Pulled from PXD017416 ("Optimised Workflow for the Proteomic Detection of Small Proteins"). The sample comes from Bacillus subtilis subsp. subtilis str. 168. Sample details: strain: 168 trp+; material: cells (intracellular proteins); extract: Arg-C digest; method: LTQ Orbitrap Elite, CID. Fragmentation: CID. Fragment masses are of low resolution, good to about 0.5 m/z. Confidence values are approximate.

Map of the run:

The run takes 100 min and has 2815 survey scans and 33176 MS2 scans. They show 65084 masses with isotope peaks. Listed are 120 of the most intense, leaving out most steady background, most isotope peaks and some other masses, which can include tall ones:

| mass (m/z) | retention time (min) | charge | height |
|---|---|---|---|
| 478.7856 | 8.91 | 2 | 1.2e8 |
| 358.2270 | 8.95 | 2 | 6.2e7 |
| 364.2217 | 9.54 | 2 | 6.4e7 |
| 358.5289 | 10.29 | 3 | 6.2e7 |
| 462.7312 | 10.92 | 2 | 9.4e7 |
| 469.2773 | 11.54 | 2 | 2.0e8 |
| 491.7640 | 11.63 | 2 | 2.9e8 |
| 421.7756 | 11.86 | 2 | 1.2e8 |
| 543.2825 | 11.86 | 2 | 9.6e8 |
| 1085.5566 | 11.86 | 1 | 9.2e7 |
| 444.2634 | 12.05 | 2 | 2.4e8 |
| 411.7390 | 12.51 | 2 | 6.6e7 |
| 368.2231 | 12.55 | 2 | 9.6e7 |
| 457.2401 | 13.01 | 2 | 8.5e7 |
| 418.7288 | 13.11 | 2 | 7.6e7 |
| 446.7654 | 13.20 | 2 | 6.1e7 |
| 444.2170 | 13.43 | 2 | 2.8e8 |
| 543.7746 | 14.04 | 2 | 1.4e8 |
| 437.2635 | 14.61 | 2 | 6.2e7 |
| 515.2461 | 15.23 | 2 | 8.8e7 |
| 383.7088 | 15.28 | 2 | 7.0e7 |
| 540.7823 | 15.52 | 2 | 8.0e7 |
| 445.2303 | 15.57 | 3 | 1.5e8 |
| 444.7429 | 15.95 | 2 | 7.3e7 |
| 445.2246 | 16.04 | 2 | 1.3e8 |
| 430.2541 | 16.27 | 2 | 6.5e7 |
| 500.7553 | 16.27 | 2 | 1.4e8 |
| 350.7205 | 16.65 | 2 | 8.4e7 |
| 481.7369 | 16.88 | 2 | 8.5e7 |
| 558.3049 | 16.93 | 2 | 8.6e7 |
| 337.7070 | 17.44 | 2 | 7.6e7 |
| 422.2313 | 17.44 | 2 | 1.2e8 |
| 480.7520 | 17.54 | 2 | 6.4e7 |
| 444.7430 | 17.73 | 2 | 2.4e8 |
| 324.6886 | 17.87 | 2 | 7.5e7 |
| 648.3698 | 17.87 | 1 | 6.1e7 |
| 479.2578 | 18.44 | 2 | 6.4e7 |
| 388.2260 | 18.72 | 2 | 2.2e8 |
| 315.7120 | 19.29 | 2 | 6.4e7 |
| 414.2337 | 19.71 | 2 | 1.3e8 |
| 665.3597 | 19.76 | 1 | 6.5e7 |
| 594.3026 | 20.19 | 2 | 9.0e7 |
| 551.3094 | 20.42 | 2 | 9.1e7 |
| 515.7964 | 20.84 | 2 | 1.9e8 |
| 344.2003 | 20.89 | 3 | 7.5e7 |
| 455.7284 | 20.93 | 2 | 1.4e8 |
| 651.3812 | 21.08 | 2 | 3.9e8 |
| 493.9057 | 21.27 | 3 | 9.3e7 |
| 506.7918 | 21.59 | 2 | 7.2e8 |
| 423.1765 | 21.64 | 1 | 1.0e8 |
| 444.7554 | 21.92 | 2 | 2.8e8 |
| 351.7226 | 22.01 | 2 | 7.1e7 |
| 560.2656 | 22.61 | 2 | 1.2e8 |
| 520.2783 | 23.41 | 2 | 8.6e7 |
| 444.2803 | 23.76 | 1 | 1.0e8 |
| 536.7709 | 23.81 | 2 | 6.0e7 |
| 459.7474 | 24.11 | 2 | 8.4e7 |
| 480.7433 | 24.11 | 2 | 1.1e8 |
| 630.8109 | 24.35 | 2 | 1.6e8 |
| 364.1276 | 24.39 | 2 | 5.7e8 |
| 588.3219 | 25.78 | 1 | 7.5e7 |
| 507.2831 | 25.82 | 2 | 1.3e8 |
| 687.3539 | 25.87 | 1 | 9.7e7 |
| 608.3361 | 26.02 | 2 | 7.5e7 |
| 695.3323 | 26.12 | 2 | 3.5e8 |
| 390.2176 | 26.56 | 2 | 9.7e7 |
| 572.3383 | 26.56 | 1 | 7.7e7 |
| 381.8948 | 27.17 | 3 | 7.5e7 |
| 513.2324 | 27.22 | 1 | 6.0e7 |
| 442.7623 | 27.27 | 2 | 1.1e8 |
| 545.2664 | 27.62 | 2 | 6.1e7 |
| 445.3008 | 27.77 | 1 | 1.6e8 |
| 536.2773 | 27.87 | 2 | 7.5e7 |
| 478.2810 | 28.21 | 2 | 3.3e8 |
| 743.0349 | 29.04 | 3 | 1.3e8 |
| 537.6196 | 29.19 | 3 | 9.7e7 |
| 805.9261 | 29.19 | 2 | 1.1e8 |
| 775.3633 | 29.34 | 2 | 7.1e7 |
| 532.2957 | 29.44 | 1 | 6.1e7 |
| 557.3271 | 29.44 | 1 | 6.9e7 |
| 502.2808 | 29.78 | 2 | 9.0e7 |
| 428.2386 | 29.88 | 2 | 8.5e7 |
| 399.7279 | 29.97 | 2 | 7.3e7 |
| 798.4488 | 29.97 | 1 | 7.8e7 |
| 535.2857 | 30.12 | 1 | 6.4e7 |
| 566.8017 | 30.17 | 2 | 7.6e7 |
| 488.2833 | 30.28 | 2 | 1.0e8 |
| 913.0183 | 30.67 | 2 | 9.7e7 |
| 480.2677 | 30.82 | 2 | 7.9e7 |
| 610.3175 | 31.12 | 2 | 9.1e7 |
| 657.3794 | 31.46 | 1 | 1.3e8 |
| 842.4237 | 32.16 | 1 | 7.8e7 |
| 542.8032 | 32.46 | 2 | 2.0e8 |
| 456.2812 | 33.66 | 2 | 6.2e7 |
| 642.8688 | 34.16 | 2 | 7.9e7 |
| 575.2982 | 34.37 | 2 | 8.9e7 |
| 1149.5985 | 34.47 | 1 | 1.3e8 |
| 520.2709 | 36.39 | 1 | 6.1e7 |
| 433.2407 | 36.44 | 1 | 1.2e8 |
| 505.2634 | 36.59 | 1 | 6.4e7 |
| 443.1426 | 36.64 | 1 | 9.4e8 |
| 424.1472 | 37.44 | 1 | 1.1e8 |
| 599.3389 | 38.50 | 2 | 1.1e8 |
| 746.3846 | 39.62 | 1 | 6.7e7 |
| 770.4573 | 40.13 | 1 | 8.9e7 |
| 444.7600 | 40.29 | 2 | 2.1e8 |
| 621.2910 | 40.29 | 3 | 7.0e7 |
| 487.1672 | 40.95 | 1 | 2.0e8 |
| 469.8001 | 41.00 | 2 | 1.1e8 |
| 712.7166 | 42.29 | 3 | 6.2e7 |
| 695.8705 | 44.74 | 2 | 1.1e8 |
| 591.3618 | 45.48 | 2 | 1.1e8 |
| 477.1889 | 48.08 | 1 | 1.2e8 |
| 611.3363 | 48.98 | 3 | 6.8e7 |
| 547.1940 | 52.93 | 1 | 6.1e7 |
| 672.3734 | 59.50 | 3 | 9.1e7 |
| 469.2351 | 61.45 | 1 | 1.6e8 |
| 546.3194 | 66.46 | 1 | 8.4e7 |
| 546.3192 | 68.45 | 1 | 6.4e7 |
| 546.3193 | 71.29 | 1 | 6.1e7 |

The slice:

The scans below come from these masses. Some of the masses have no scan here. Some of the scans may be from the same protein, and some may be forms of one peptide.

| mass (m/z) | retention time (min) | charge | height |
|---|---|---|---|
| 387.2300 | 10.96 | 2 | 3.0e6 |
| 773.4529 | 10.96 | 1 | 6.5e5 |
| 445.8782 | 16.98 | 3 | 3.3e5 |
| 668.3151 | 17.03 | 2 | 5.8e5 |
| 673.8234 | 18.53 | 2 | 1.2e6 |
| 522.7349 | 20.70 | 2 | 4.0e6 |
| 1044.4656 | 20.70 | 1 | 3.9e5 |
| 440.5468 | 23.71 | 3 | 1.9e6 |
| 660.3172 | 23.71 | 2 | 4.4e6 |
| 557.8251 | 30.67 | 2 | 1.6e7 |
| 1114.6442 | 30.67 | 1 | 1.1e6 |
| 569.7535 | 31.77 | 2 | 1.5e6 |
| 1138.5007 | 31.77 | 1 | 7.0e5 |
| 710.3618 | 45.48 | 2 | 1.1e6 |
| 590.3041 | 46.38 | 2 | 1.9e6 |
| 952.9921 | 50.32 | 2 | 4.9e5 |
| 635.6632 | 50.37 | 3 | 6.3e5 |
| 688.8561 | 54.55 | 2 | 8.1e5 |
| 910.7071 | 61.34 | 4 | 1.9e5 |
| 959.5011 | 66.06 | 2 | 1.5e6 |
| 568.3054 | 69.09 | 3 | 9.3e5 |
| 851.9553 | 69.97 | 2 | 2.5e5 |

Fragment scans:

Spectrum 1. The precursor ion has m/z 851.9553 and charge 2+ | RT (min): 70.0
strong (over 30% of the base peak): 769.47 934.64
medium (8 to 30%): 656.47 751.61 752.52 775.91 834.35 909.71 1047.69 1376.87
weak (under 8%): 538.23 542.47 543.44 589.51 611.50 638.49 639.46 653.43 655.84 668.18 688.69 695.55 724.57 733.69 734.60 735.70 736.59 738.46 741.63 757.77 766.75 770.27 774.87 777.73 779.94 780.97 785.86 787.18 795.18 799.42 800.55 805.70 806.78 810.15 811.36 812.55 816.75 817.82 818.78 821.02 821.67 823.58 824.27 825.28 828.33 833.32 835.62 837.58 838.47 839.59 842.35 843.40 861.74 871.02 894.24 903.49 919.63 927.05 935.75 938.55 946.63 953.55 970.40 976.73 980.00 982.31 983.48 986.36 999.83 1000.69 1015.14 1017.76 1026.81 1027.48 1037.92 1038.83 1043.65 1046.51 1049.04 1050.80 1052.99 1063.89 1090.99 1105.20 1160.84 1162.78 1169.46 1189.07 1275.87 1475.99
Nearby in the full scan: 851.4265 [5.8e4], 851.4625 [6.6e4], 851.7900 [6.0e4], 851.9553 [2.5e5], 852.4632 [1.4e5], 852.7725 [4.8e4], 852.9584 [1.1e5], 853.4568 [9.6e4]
Peak assignments:
y5: 653.43
y7: 837.58
y8: 934.64
y9: 1047.69
y10: 1160.84
y11: 1275.87
y12: 1376.87
y13: 1475.99
b6: 656.47
b7: 769.47
b10: 1050.80
b6-NH3: 639.46
b7-H2O: 751.61
b7-NH3: 752.52
a7: 741.63
a9: 909.71
y7 isotope: 838.47
y8 isotope: 935.75
Leading candidate: NIVTDLLPALDSFER 0.99
From: Protein GrpE (grpE, P15874)

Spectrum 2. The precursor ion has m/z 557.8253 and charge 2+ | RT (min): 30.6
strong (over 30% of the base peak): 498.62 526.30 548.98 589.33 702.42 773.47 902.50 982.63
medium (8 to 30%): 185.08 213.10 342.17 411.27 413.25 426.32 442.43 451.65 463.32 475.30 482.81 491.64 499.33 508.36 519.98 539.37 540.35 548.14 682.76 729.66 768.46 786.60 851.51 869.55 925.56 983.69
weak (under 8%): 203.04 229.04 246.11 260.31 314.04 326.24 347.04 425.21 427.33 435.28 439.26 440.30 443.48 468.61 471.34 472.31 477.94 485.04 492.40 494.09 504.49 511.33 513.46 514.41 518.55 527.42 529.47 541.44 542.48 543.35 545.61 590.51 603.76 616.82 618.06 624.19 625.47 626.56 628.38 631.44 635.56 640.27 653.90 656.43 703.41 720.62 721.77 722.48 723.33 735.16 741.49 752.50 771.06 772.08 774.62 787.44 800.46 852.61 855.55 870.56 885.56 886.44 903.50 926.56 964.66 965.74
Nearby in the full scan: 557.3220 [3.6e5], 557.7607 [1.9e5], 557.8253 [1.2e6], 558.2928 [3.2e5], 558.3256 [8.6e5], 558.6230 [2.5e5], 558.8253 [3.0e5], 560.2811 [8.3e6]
Peak assignments:
y2: 246.11
y4: 475.30
y5: 589.33
y6: 702.42
y7: 773.47
y8: 902.50
b2: 213.10
b3: 342.17
b4: 413.25
b5: 526.30
b7: 768.46
b8: 869.55
b9: 982.63
y9-H2O^2+: 499.33
b8-H2O: 851.51
b9-H2O: 964.66
a2: 185.08
b5-H2O or y9^2+: 508.36
prec-H2O^2+: 548.98
b5 isotope: 527.42
y5 isotope: 590.51
y6 isotope: 703.41
y7 isotope: 774.62
b8-H2O isotope: 852.61
b8 isotope: 870.56
y8 isotope: 903.50
b9-H2O isotope: 965.74
b9 isotope: 983.69
Leading candidate: VLEAINKTLN 0.99
From: Chemotaxis protein CheY (cheY, P24072)

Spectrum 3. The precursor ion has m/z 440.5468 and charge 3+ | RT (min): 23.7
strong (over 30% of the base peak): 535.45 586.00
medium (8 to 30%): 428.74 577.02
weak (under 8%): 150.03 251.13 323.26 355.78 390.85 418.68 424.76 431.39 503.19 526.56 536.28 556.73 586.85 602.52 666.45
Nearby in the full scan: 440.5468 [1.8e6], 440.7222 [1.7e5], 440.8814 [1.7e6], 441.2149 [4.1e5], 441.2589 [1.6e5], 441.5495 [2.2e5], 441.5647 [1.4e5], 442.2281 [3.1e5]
Peak assignments:
y1: 150.03
y2: 251.13
b7^2+: 428.74
b9^2+: 535.45
b10^2+: 586.00
b10-H2O^2+: 577.02
Leading candidate: YKEHSPDLVTM 0.85
From: Chemotaxis protein CheY (cheY, P24072)

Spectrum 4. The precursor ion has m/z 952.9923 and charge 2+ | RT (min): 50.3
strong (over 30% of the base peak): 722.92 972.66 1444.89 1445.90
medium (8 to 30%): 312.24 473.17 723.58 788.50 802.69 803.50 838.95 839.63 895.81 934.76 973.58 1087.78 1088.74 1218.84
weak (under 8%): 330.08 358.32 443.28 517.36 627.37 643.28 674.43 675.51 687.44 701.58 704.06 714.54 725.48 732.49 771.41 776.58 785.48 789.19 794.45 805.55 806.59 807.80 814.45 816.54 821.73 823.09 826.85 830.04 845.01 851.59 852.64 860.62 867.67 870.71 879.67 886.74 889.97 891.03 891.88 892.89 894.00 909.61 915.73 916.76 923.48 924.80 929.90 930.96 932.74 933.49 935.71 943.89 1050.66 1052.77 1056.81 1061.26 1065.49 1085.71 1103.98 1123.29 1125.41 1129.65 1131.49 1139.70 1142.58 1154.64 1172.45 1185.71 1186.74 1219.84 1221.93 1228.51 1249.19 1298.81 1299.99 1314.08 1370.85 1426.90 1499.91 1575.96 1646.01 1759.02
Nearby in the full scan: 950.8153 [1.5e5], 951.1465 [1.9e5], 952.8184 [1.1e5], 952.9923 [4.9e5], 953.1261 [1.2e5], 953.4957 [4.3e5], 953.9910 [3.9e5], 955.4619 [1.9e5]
Peak assignments:
y6: 701.58
y7: 802.69
y8: 915.73
y9: 972.66
y10: 1087.78
y11: 1218.84
y13: 1444.89
y13^2+: 722.92
y14: 1575.96
y14^2+: 788.50
y15^2+: 838.95
y16^2+: 895.81
b6: 687.44
b8: 933.49
b15: 1646.01
b16: 1759.02
y13-H2O: 1426.90
b3-H2O: 312.24
b4-H2O: 443.28
b13-H2O: 1370.85
b14-NH3: 1499.91
y8 isotope: 916.76
y9 isotope: 973.58
y10 isotope: 1088.74
y11 isotope: 1219.84
y13 isotope: 1445.90
Leading candidate: DITMPEMDGITALKEIK 0.99
From: Chemotaxis protein CheY (cheY, P24072)

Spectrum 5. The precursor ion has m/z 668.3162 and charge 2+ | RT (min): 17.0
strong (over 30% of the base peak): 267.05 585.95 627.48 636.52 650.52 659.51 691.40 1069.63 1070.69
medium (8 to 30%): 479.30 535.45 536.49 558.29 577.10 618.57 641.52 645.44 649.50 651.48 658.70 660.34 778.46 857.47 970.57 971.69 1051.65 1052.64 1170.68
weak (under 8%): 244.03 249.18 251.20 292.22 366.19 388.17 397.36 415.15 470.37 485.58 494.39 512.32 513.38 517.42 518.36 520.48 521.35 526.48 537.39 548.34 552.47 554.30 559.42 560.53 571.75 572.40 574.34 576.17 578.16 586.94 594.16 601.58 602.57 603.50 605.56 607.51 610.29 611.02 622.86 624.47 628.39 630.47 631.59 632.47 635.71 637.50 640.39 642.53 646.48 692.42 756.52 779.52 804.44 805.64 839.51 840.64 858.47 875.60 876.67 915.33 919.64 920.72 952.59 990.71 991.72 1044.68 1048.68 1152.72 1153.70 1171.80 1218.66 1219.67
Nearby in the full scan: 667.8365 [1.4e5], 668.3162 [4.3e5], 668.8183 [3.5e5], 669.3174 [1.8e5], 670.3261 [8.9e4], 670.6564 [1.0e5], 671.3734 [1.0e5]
Relative to scan 3, the neutral mass is about 16.00 Da heavier. Recurring here: scan 3's b9^2+ and b10^2+. Moved by the same mass: scan 3's y2 to 267.05.
Peak assignments:
y2: 267.05
y3: 366.19
y4: 479.30
y6: 691.40
y7: 778.46
b2: 292.22
b4: 558.29
b5: 645.44
b7: 857.47
b8: 970.57
b9: 1069.63
b9^2+: 535.45
b10: 1170.68
b10^2+: 585.95
y2-H2O: 249.18
b7-H2O: 839.51
b8-H2O: 952.59
b9-H2O: 1051.65
b10-H2O: 1152.72
prec-H2O^2+: 659.51
b4 isotope: 559.42
b5 isotope: 646.48
y6 isotope: 692.42
y7 isotope: 779.52
b7 isotope: 858.47
b8 isotope: 971.69
b9-H2O isotope: 1052.64
b9 isotope: 1070.69
b10 isotope: 1171.80
Leading candidate: YKEHSPDLVTM[+15.9949] 0.99
From: Chemotaxis protein CheY (cheY, P24072)

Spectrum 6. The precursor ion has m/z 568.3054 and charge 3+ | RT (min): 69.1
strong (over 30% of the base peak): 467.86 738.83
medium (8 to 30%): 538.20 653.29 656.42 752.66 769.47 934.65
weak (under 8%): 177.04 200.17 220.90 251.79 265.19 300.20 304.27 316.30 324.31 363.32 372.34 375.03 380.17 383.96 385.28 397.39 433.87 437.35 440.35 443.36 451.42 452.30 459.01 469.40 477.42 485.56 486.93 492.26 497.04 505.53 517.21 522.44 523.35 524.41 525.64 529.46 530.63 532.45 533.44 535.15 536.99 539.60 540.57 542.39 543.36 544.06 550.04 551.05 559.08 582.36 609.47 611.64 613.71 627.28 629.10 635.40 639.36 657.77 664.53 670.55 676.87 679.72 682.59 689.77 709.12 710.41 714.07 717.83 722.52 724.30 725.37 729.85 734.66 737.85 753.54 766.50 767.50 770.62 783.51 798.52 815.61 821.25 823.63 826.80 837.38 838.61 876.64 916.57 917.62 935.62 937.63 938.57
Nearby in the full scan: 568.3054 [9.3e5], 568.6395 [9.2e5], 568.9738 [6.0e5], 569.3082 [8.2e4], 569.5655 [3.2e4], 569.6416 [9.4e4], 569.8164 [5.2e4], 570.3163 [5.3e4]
The same neutral mass as scan 1, in a different charge state. Recurring here: that scan's b6, b7, y5, y7 and y8.
Peak assignments:
y4: 538.20
y5: 653.29
y6: 766.50
y7: 837.38
y8: 934.65
y8^2+: 467.86
y13^2+: 738.83
b6: 656.42
b7: 769.47
b9: 937.63
a2: 200.17
y6 isotope: 767.50
b7 isotope: 770.62
y8 isotope: 935.62
b9 isotope: 938.57
Leading candidate: NIVTDLLPALDSFER 0.99
From: Protein GrpE (grpE, P15874)

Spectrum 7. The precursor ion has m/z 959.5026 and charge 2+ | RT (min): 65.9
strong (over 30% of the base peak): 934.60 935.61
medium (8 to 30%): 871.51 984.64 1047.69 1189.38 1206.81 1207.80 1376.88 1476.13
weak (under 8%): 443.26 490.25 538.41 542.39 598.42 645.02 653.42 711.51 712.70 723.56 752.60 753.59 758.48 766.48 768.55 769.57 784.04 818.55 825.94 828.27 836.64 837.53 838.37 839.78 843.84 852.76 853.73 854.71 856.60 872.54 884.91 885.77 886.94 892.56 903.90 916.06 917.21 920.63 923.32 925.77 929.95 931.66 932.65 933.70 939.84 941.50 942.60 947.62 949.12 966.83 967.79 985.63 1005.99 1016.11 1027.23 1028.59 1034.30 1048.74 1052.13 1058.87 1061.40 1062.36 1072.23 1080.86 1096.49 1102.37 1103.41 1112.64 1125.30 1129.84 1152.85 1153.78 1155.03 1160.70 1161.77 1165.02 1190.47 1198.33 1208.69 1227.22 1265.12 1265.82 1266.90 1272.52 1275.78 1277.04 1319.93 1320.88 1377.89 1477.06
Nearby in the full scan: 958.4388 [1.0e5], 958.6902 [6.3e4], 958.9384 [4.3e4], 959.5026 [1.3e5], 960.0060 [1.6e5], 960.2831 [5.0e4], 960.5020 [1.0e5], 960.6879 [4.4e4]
Against scan 1, the neutral mass is about 215.09 Da heavier. Recurring here: scan 1's y5, y7, y8, y9, y10, y11 and y12. Moved by the same mass: scan 1's b6 to 871.51 (b8 here), b7 to 984.64 (b9 here), b10 to 1265.82 (b12 here).
Peak assignments:
y4: 538.41
y5: 653.42
y6: 766.48
y7: 837.53
y8: 934.60
y9: 1047.69
y10: 1160.70
y11: 1275.78
y12: 1376.88
b4: 443.26
b5: 542.39
b7: 758.48
b8: 871.51
b9: 984.64
b11: 1152.85
b12: 1265.82
b8 isotope: 872.54
y8 isotope: 935.61
b9 isotope: 985.63
y9 isotope: 1048.74
y10 isotope: 1161.77
b12 isotope: 1266.90
y12 isotope: 1377.89
Leading candidate: SQNIVTDLLPALDSFER 0.99
From: Protein GrpE (grpE, P15874)

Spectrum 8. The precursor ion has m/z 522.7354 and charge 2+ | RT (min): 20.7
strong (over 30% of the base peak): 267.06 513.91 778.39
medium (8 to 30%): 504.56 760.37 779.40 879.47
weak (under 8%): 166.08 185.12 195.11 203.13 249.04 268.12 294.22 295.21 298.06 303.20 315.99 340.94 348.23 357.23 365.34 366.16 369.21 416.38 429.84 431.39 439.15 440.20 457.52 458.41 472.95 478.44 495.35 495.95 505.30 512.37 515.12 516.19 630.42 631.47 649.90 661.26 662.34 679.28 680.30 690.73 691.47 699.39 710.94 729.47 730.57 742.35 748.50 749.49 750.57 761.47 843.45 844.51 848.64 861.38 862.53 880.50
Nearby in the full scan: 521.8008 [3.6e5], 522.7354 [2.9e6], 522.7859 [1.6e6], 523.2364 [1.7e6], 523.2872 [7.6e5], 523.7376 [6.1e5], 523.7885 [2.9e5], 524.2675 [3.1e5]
Compared with scan 5, this peptide measures about 291.16 Da lighter. Shared peaks include scan 5's y2, y3 and y7. Moved by the same mass: that scan's b8 to 679.28 (b6 here), b10 to 879.47 (b8 here).
Peak assignments:
y1: 166.08
y2: 267.06
y3: 366.16
y7: 778.39
y8^2+: 458.41
b6: 679.28
b8: 879.47
b6-H2O: 661.26
b8-H2O: 861.38
b7-H2O or y7-H2O: 760.37
prec-H2O^2+: 513.91
b6-H2O isotope: 662.34
b6 isotope: 680.30
y7 isotope: 779.40
b8-H2O isotope: 862.53
b8 isotope: 880.50
Leading candidate: EHSPDLVTM[+15.9949] 0.99
From: Chemotaxis protein CheY (cheY, P24072)

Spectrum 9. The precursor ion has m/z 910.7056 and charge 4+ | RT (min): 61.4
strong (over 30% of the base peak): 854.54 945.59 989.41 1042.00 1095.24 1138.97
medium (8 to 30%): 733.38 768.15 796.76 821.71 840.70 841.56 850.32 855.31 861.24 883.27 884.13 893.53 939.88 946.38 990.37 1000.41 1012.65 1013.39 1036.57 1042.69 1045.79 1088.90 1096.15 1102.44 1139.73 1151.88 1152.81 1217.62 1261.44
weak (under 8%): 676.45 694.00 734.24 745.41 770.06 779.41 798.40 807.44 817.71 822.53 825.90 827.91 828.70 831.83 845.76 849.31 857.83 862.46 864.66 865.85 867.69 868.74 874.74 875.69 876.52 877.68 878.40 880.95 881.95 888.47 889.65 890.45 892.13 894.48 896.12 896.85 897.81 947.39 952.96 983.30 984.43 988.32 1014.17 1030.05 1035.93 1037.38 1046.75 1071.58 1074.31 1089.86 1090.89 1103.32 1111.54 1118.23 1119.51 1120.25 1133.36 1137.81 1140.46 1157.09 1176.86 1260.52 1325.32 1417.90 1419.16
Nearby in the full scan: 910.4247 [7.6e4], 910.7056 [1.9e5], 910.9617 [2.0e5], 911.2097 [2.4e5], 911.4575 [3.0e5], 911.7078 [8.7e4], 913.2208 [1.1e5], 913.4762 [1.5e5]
Peak assignments:
y6: 733.38
y7: 861.24
y19^2+: 1045.79
y21^2+: 1151.88
y22^2+: 1217.62
y26^3+: 945.59
y28^3+: 1012.65
y29^3+: 1042.00
y30^3+: 1095.24
y31^3+: 1138.97
b6: 676.45
b7: 807.44
b18^2+: 989.41
y13^2+ or y21^3+: 768.15
b21^2+ or y30-H2O^3+: 1088.90
y20^2+ or b10-H2O: 1102.44
Leading candidate: IIMC[+57.0215]SAMGQQSMVIDAIQAGAKDFIVKPFQADR 0.99
From: Chemotaxis protein CheY (cheY, P24072)

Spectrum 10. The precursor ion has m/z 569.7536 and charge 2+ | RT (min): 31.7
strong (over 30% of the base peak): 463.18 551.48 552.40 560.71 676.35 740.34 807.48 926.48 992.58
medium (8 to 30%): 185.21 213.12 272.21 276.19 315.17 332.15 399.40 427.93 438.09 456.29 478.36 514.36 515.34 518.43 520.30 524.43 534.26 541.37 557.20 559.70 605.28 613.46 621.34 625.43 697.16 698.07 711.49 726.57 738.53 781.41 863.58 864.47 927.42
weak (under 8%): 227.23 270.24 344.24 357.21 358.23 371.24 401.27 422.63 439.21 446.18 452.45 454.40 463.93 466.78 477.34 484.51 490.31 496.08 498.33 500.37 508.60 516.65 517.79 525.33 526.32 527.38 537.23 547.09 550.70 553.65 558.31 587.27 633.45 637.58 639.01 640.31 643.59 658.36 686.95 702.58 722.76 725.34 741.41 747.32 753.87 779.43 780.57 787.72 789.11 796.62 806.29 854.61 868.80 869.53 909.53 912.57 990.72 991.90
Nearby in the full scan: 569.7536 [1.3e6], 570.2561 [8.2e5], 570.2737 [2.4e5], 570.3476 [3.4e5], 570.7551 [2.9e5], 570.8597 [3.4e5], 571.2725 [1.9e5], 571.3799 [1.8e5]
Peak assignments:
y3: 332.15
y4: 463.18
y5: 534.26
y6: 621.34
y7: 781.41
b2: 227.23
b3: 358.23
b4: 518.43
b5: 605.28
b6: 676.35
b7: 807.48
b9: 992.58
y3-NH3: 315.17
b4-H2O: 500.37
b5-H2O: 587.27
b6-H2O: 658.36
a4: 490.31
prec-H2O^2+: 560.71
Leading candidate: IIMC[+57.0215]SAMGQQ 0.99
From: Chemotaxis protein CheY (cheY, P24072)

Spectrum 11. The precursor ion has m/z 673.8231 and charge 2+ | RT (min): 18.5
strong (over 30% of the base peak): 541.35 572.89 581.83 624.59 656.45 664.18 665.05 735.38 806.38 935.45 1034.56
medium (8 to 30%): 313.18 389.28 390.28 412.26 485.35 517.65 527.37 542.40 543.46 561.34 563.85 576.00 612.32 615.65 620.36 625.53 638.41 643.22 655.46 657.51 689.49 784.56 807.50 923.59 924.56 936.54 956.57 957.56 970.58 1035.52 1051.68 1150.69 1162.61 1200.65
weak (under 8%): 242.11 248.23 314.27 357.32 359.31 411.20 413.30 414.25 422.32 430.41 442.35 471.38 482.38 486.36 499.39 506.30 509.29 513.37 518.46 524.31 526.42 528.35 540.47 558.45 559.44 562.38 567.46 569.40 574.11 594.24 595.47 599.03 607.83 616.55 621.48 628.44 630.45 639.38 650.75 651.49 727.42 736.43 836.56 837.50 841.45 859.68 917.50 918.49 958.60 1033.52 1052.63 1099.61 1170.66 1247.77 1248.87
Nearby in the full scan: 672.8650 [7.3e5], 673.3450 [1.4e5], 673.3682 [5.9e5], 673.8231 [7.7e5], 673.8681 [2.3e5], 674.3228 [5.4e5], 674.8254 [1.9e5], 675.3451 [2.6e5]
Peak assignments:
y2: 248.23
y4: 506.30
y5: 620.36
y6: 735.38
y7: 806.38
y8: 935.45
y9: 1034.56
y10: 1162.61
y10^2+: 581.83
y11^2+: 638.41
b3: 313.18
b4: 412.26
b5: 541.35
b6: 612.32
b7: 727.42
b8: 841.45
b9: 970.58
b10: 1099.61
b11: 1200.65
y8-H2O: 917.50
b5-NH3: 524.31
a5: 513.37
b4 isotope: 413.30
b5 isotope: 542.40
y5 isotope: 621.48
y6 isotope: 736.43
y7 isotope: 807.50
y8 isotope: 936.54
y9 isotope: 1035.52
Leading candidate: ALQVEADNEQ[+0.9840]TK 0.98
From: Protein GrpE (grpE, P15874)

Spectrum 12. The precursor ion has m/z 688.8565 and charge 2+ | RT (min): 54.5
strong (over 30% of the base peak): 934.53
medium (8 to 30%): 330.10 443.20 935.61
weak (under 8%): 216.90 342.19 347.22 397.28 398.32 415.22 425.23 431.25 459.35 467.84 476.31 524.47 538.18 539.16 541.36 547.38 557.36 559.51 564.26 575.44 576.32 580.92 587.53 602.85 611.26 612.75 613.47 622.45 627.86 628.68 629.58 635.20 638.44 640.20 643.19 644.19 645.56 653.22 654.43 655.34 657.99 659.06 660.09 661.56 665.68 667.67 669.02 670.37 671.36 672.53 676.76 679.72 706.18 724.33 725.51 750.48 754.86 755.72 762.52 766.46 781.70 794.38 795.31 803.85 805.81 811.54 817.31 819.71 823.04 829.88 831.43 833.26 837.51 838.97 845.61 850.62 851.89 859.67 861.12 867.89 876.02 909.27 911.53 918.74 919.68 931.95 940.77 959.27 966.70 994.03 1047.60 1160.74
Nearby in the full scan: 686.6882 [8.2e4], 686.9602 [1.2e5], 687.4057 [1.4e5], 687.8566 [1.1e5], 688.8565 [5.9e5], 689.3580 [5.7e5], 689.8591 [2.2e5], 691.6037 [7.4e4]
Against scan 6, the neutral mass is about 326.20 Da lighter. Shared peaks include scan 6's y5, y6, y7, y8 and y8^2+. Moved by the same mass: that scan's b6 to 330.10 (b3 here), b7 to 443.20 (b4 here).
Peak assignments:
y5: 653.22
y6: 766.46
y7: 837.51
y8: 934.53
y8^2+: 467.84
y9: 1047.60
y9^2+: 524.47
b3: 330.10
b4: 443.20
b7: 724.33
b4-H2O: 425.23
a4: 415.22
prec-H2O^2+: 679.72
b7 isotope: 725.51
y8 isotope: 935.61
Leading candidate: TDLLPALDSFER 0.99
From: Protein GrpE (grpE, P15874)

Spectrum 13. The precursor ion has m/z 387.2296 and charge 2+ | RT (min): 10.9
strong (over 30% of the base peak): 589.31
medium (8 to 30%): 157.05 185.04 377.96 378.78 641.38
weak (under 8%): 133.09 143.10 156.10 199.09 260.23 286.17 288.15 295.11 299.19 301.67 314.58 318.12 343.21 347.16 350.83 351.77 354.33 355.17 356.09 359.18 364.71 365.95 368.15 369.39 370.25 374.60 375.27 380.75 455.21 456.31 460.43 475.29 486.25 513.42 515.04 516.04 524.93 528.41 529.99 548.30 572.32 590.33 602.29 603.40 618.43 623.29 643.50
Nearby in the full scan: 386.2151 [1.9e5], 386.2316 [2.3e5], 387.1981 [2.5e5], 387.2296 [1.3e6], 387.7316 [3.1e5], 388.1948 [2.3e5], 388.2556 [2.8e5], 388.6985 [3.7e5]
Relative to scan 2, this peptide measures about 341.19 Da lighter. Shared peaks include that scan's y4 and y5. Moved by the same mass: that scan's b5 to 185.04 (b2 here), b9 to 641.38 (b6 here).
Peak assignments:
y1: 133.09
y4: 475.29
y5: 589.31
y6^2+: 351.77
b2: 185.04
b3: 299.19
b6: 641.38
a2: 157.05
prec-H2O^2+: 377.96
y5 isotope: 590.33
Leading candidate: AINKTLN 0.99
From: Chemotaxis protein CheY (cheY, P24072)

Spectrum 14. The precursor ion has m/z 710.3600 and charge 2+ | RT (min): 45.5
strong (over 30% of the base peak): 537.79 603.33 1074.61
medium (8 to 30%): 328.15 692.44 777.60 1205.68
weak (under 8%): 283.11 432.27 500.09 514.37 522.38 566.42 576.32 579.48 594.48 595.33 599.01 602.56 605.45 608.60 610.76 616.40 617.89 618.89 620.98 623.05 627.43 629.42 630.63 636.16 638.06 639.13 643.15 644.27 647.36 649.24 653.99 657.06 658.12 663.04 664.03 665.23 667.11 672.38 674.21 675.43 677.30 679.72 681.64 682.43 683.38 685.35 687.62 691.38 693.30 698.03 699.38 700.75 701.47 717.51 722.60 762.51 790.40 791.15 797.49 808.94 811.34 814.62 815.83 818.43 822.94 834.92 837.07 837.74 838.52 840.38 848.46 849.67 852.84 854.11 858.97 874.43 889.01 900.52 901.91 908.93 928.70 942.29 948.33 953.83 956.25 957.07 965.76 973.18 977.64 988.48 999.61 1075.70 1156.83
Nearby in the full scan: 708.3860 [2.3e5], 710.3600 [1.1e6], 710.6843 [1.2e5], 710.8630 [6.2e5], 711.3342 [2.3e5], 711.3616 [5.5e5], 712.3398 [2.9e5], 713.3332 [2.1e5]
Peak assignments:
y4: 432.27
y7: 717.51
y8: 848.46
y9: 977.64
y10: 1074.61
y10^2+: 537.79
y11: 1205.68
y11^2+: 603.33
b7: 818.43
b9: 988.48
b3-H2O: 328.15
b6-H2O: 685.35
y10 isotope: 1075.70
Leading candidate: ITMPEMDGITALK 0.99
From: Chemotaxis protein CheY (cheY, P24072)

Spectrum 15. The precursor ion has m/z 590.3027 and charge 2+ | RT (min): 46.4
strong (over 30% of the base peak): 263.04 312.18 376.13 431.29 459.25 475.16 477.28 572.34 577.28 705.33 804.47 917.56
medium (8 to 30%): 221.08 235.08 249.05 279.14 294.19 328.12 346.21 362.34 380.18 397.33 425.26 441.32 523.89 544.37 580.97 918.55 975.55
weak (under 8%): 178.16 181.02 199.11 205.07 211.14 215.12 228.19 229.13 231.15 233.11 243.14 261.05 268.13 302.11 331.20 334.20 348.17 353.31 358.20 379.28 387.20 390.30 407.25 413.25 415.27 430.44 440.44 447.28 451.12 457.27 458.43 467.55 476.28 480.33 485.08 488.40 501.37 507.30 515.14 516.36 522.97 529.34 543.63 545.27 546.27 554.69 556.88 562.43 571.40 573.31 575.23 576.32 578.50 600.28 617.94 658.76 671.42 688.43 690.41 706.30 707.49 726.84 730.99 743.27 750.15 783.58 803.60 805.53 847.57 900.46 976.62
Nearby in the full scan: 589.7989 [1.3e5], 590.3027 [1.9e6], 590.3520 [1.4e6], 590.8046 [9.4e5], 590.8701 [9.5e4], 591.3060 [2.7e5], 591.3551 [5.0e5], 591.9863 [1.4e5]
Peak assignments:
y2: 205.07
y4: 480.33
y5: 577.28
y6: 705.33
y7: 804.47
y8: 917.56
y8^2+: 459.25
b2: 263.04
b3: 376.13
b4: 475.16
b7: 847.57
b8: 975.55
b3-H2O: 358.20
b4-H2O: 457.27
a2: 235.08
a3: 348.17
a4: 447.28
b9^2+ or y9-H2O^2+: 523.89
b4 isotope: 476.28
y6 isotope: 706.30
y7 isotope: 805.53
y8 isotope: 918.55
b8 isotope: 976.62
Leading candidate: DFIVKPFQAD 0.99
From: Chemotaxis protein CheY (cheY, P24072)

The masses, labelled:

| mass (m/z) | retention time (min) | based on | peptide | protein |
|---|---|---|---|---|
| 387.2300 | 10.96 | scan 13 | AINKTLN | cheY |
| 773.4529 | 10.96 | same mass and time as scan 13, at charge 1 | AINKTLN | cheY |
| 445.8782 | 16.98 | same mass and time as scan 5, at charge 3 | YKEHSPDLVTM[+15.9949] | cheY |
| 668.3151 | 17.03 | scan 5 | YKEHSPDLVTM[+15.9949] | cheY |
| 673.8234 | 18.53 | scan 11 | ALQVEADNEQ[+0.9840]TK | grpE |
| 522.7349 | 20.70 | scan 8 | EHSPDLVTM[+15.9949] | cheY |
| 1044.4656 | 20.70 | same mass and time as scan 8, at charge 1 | EHSPDLVTM[+15.9949] | cheY |
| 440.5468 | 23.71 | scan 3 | YKEHSPDLVTM | cheY |
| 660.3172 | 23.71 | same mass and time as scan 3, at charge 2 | YKEHSPDLVTM | cheY |
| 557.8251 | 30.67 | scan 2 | VLEAINKTLN | cheY |
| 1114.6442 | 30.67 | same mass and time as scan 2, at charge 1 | VLEAINKTLN | cheY |
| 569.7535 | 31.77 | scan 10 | IIMC[+57.0215]SAMGQQ | cheY |
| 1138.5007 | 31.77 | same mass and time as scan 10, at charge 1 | IIMC[+57.0215]SAMGQQ | cheY |
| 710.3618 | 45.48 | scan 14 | ITMPEMDGITALK | cheY |
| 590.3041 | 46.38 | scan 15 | DFIVKPFQAD | cheY |
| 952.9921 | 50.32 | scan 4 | DITMPEMDGITALKEIK | cheY |
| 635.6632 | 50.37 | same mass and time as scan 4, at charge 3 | DITMPEMDGITALKEIK | cheY |
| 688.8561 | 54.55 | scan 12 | TDLLPALDSFER | grpE |
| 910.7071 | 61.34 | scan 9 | IIMC[+57.0215]SAMGQQSMVIDAIQAGAKDFIVKPFQADR | cheY |
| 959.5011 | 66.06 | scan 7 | SQNIVTDLLPALDSFER | grpE |
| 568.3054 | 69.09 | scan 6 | NIVTDLLPALDSFER | grpE |
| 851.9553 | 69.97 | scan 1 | NIVTDLLPALDSFER | grpE |

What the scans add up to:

- Scans 1, 6, 7, 11 and 12: 4 peptides of Protein GrpE (grpE, P15874). These scans cover residues 82-110 of its 187 residues.
- Scans 2, 3, 4, 5, 8, 9, 10, 13, 14 and 15: 9 peptides of Chemotaxis protein CheY (cheY, P24072). These scans cover residues 43-70 and 78-120 of its 120 residues.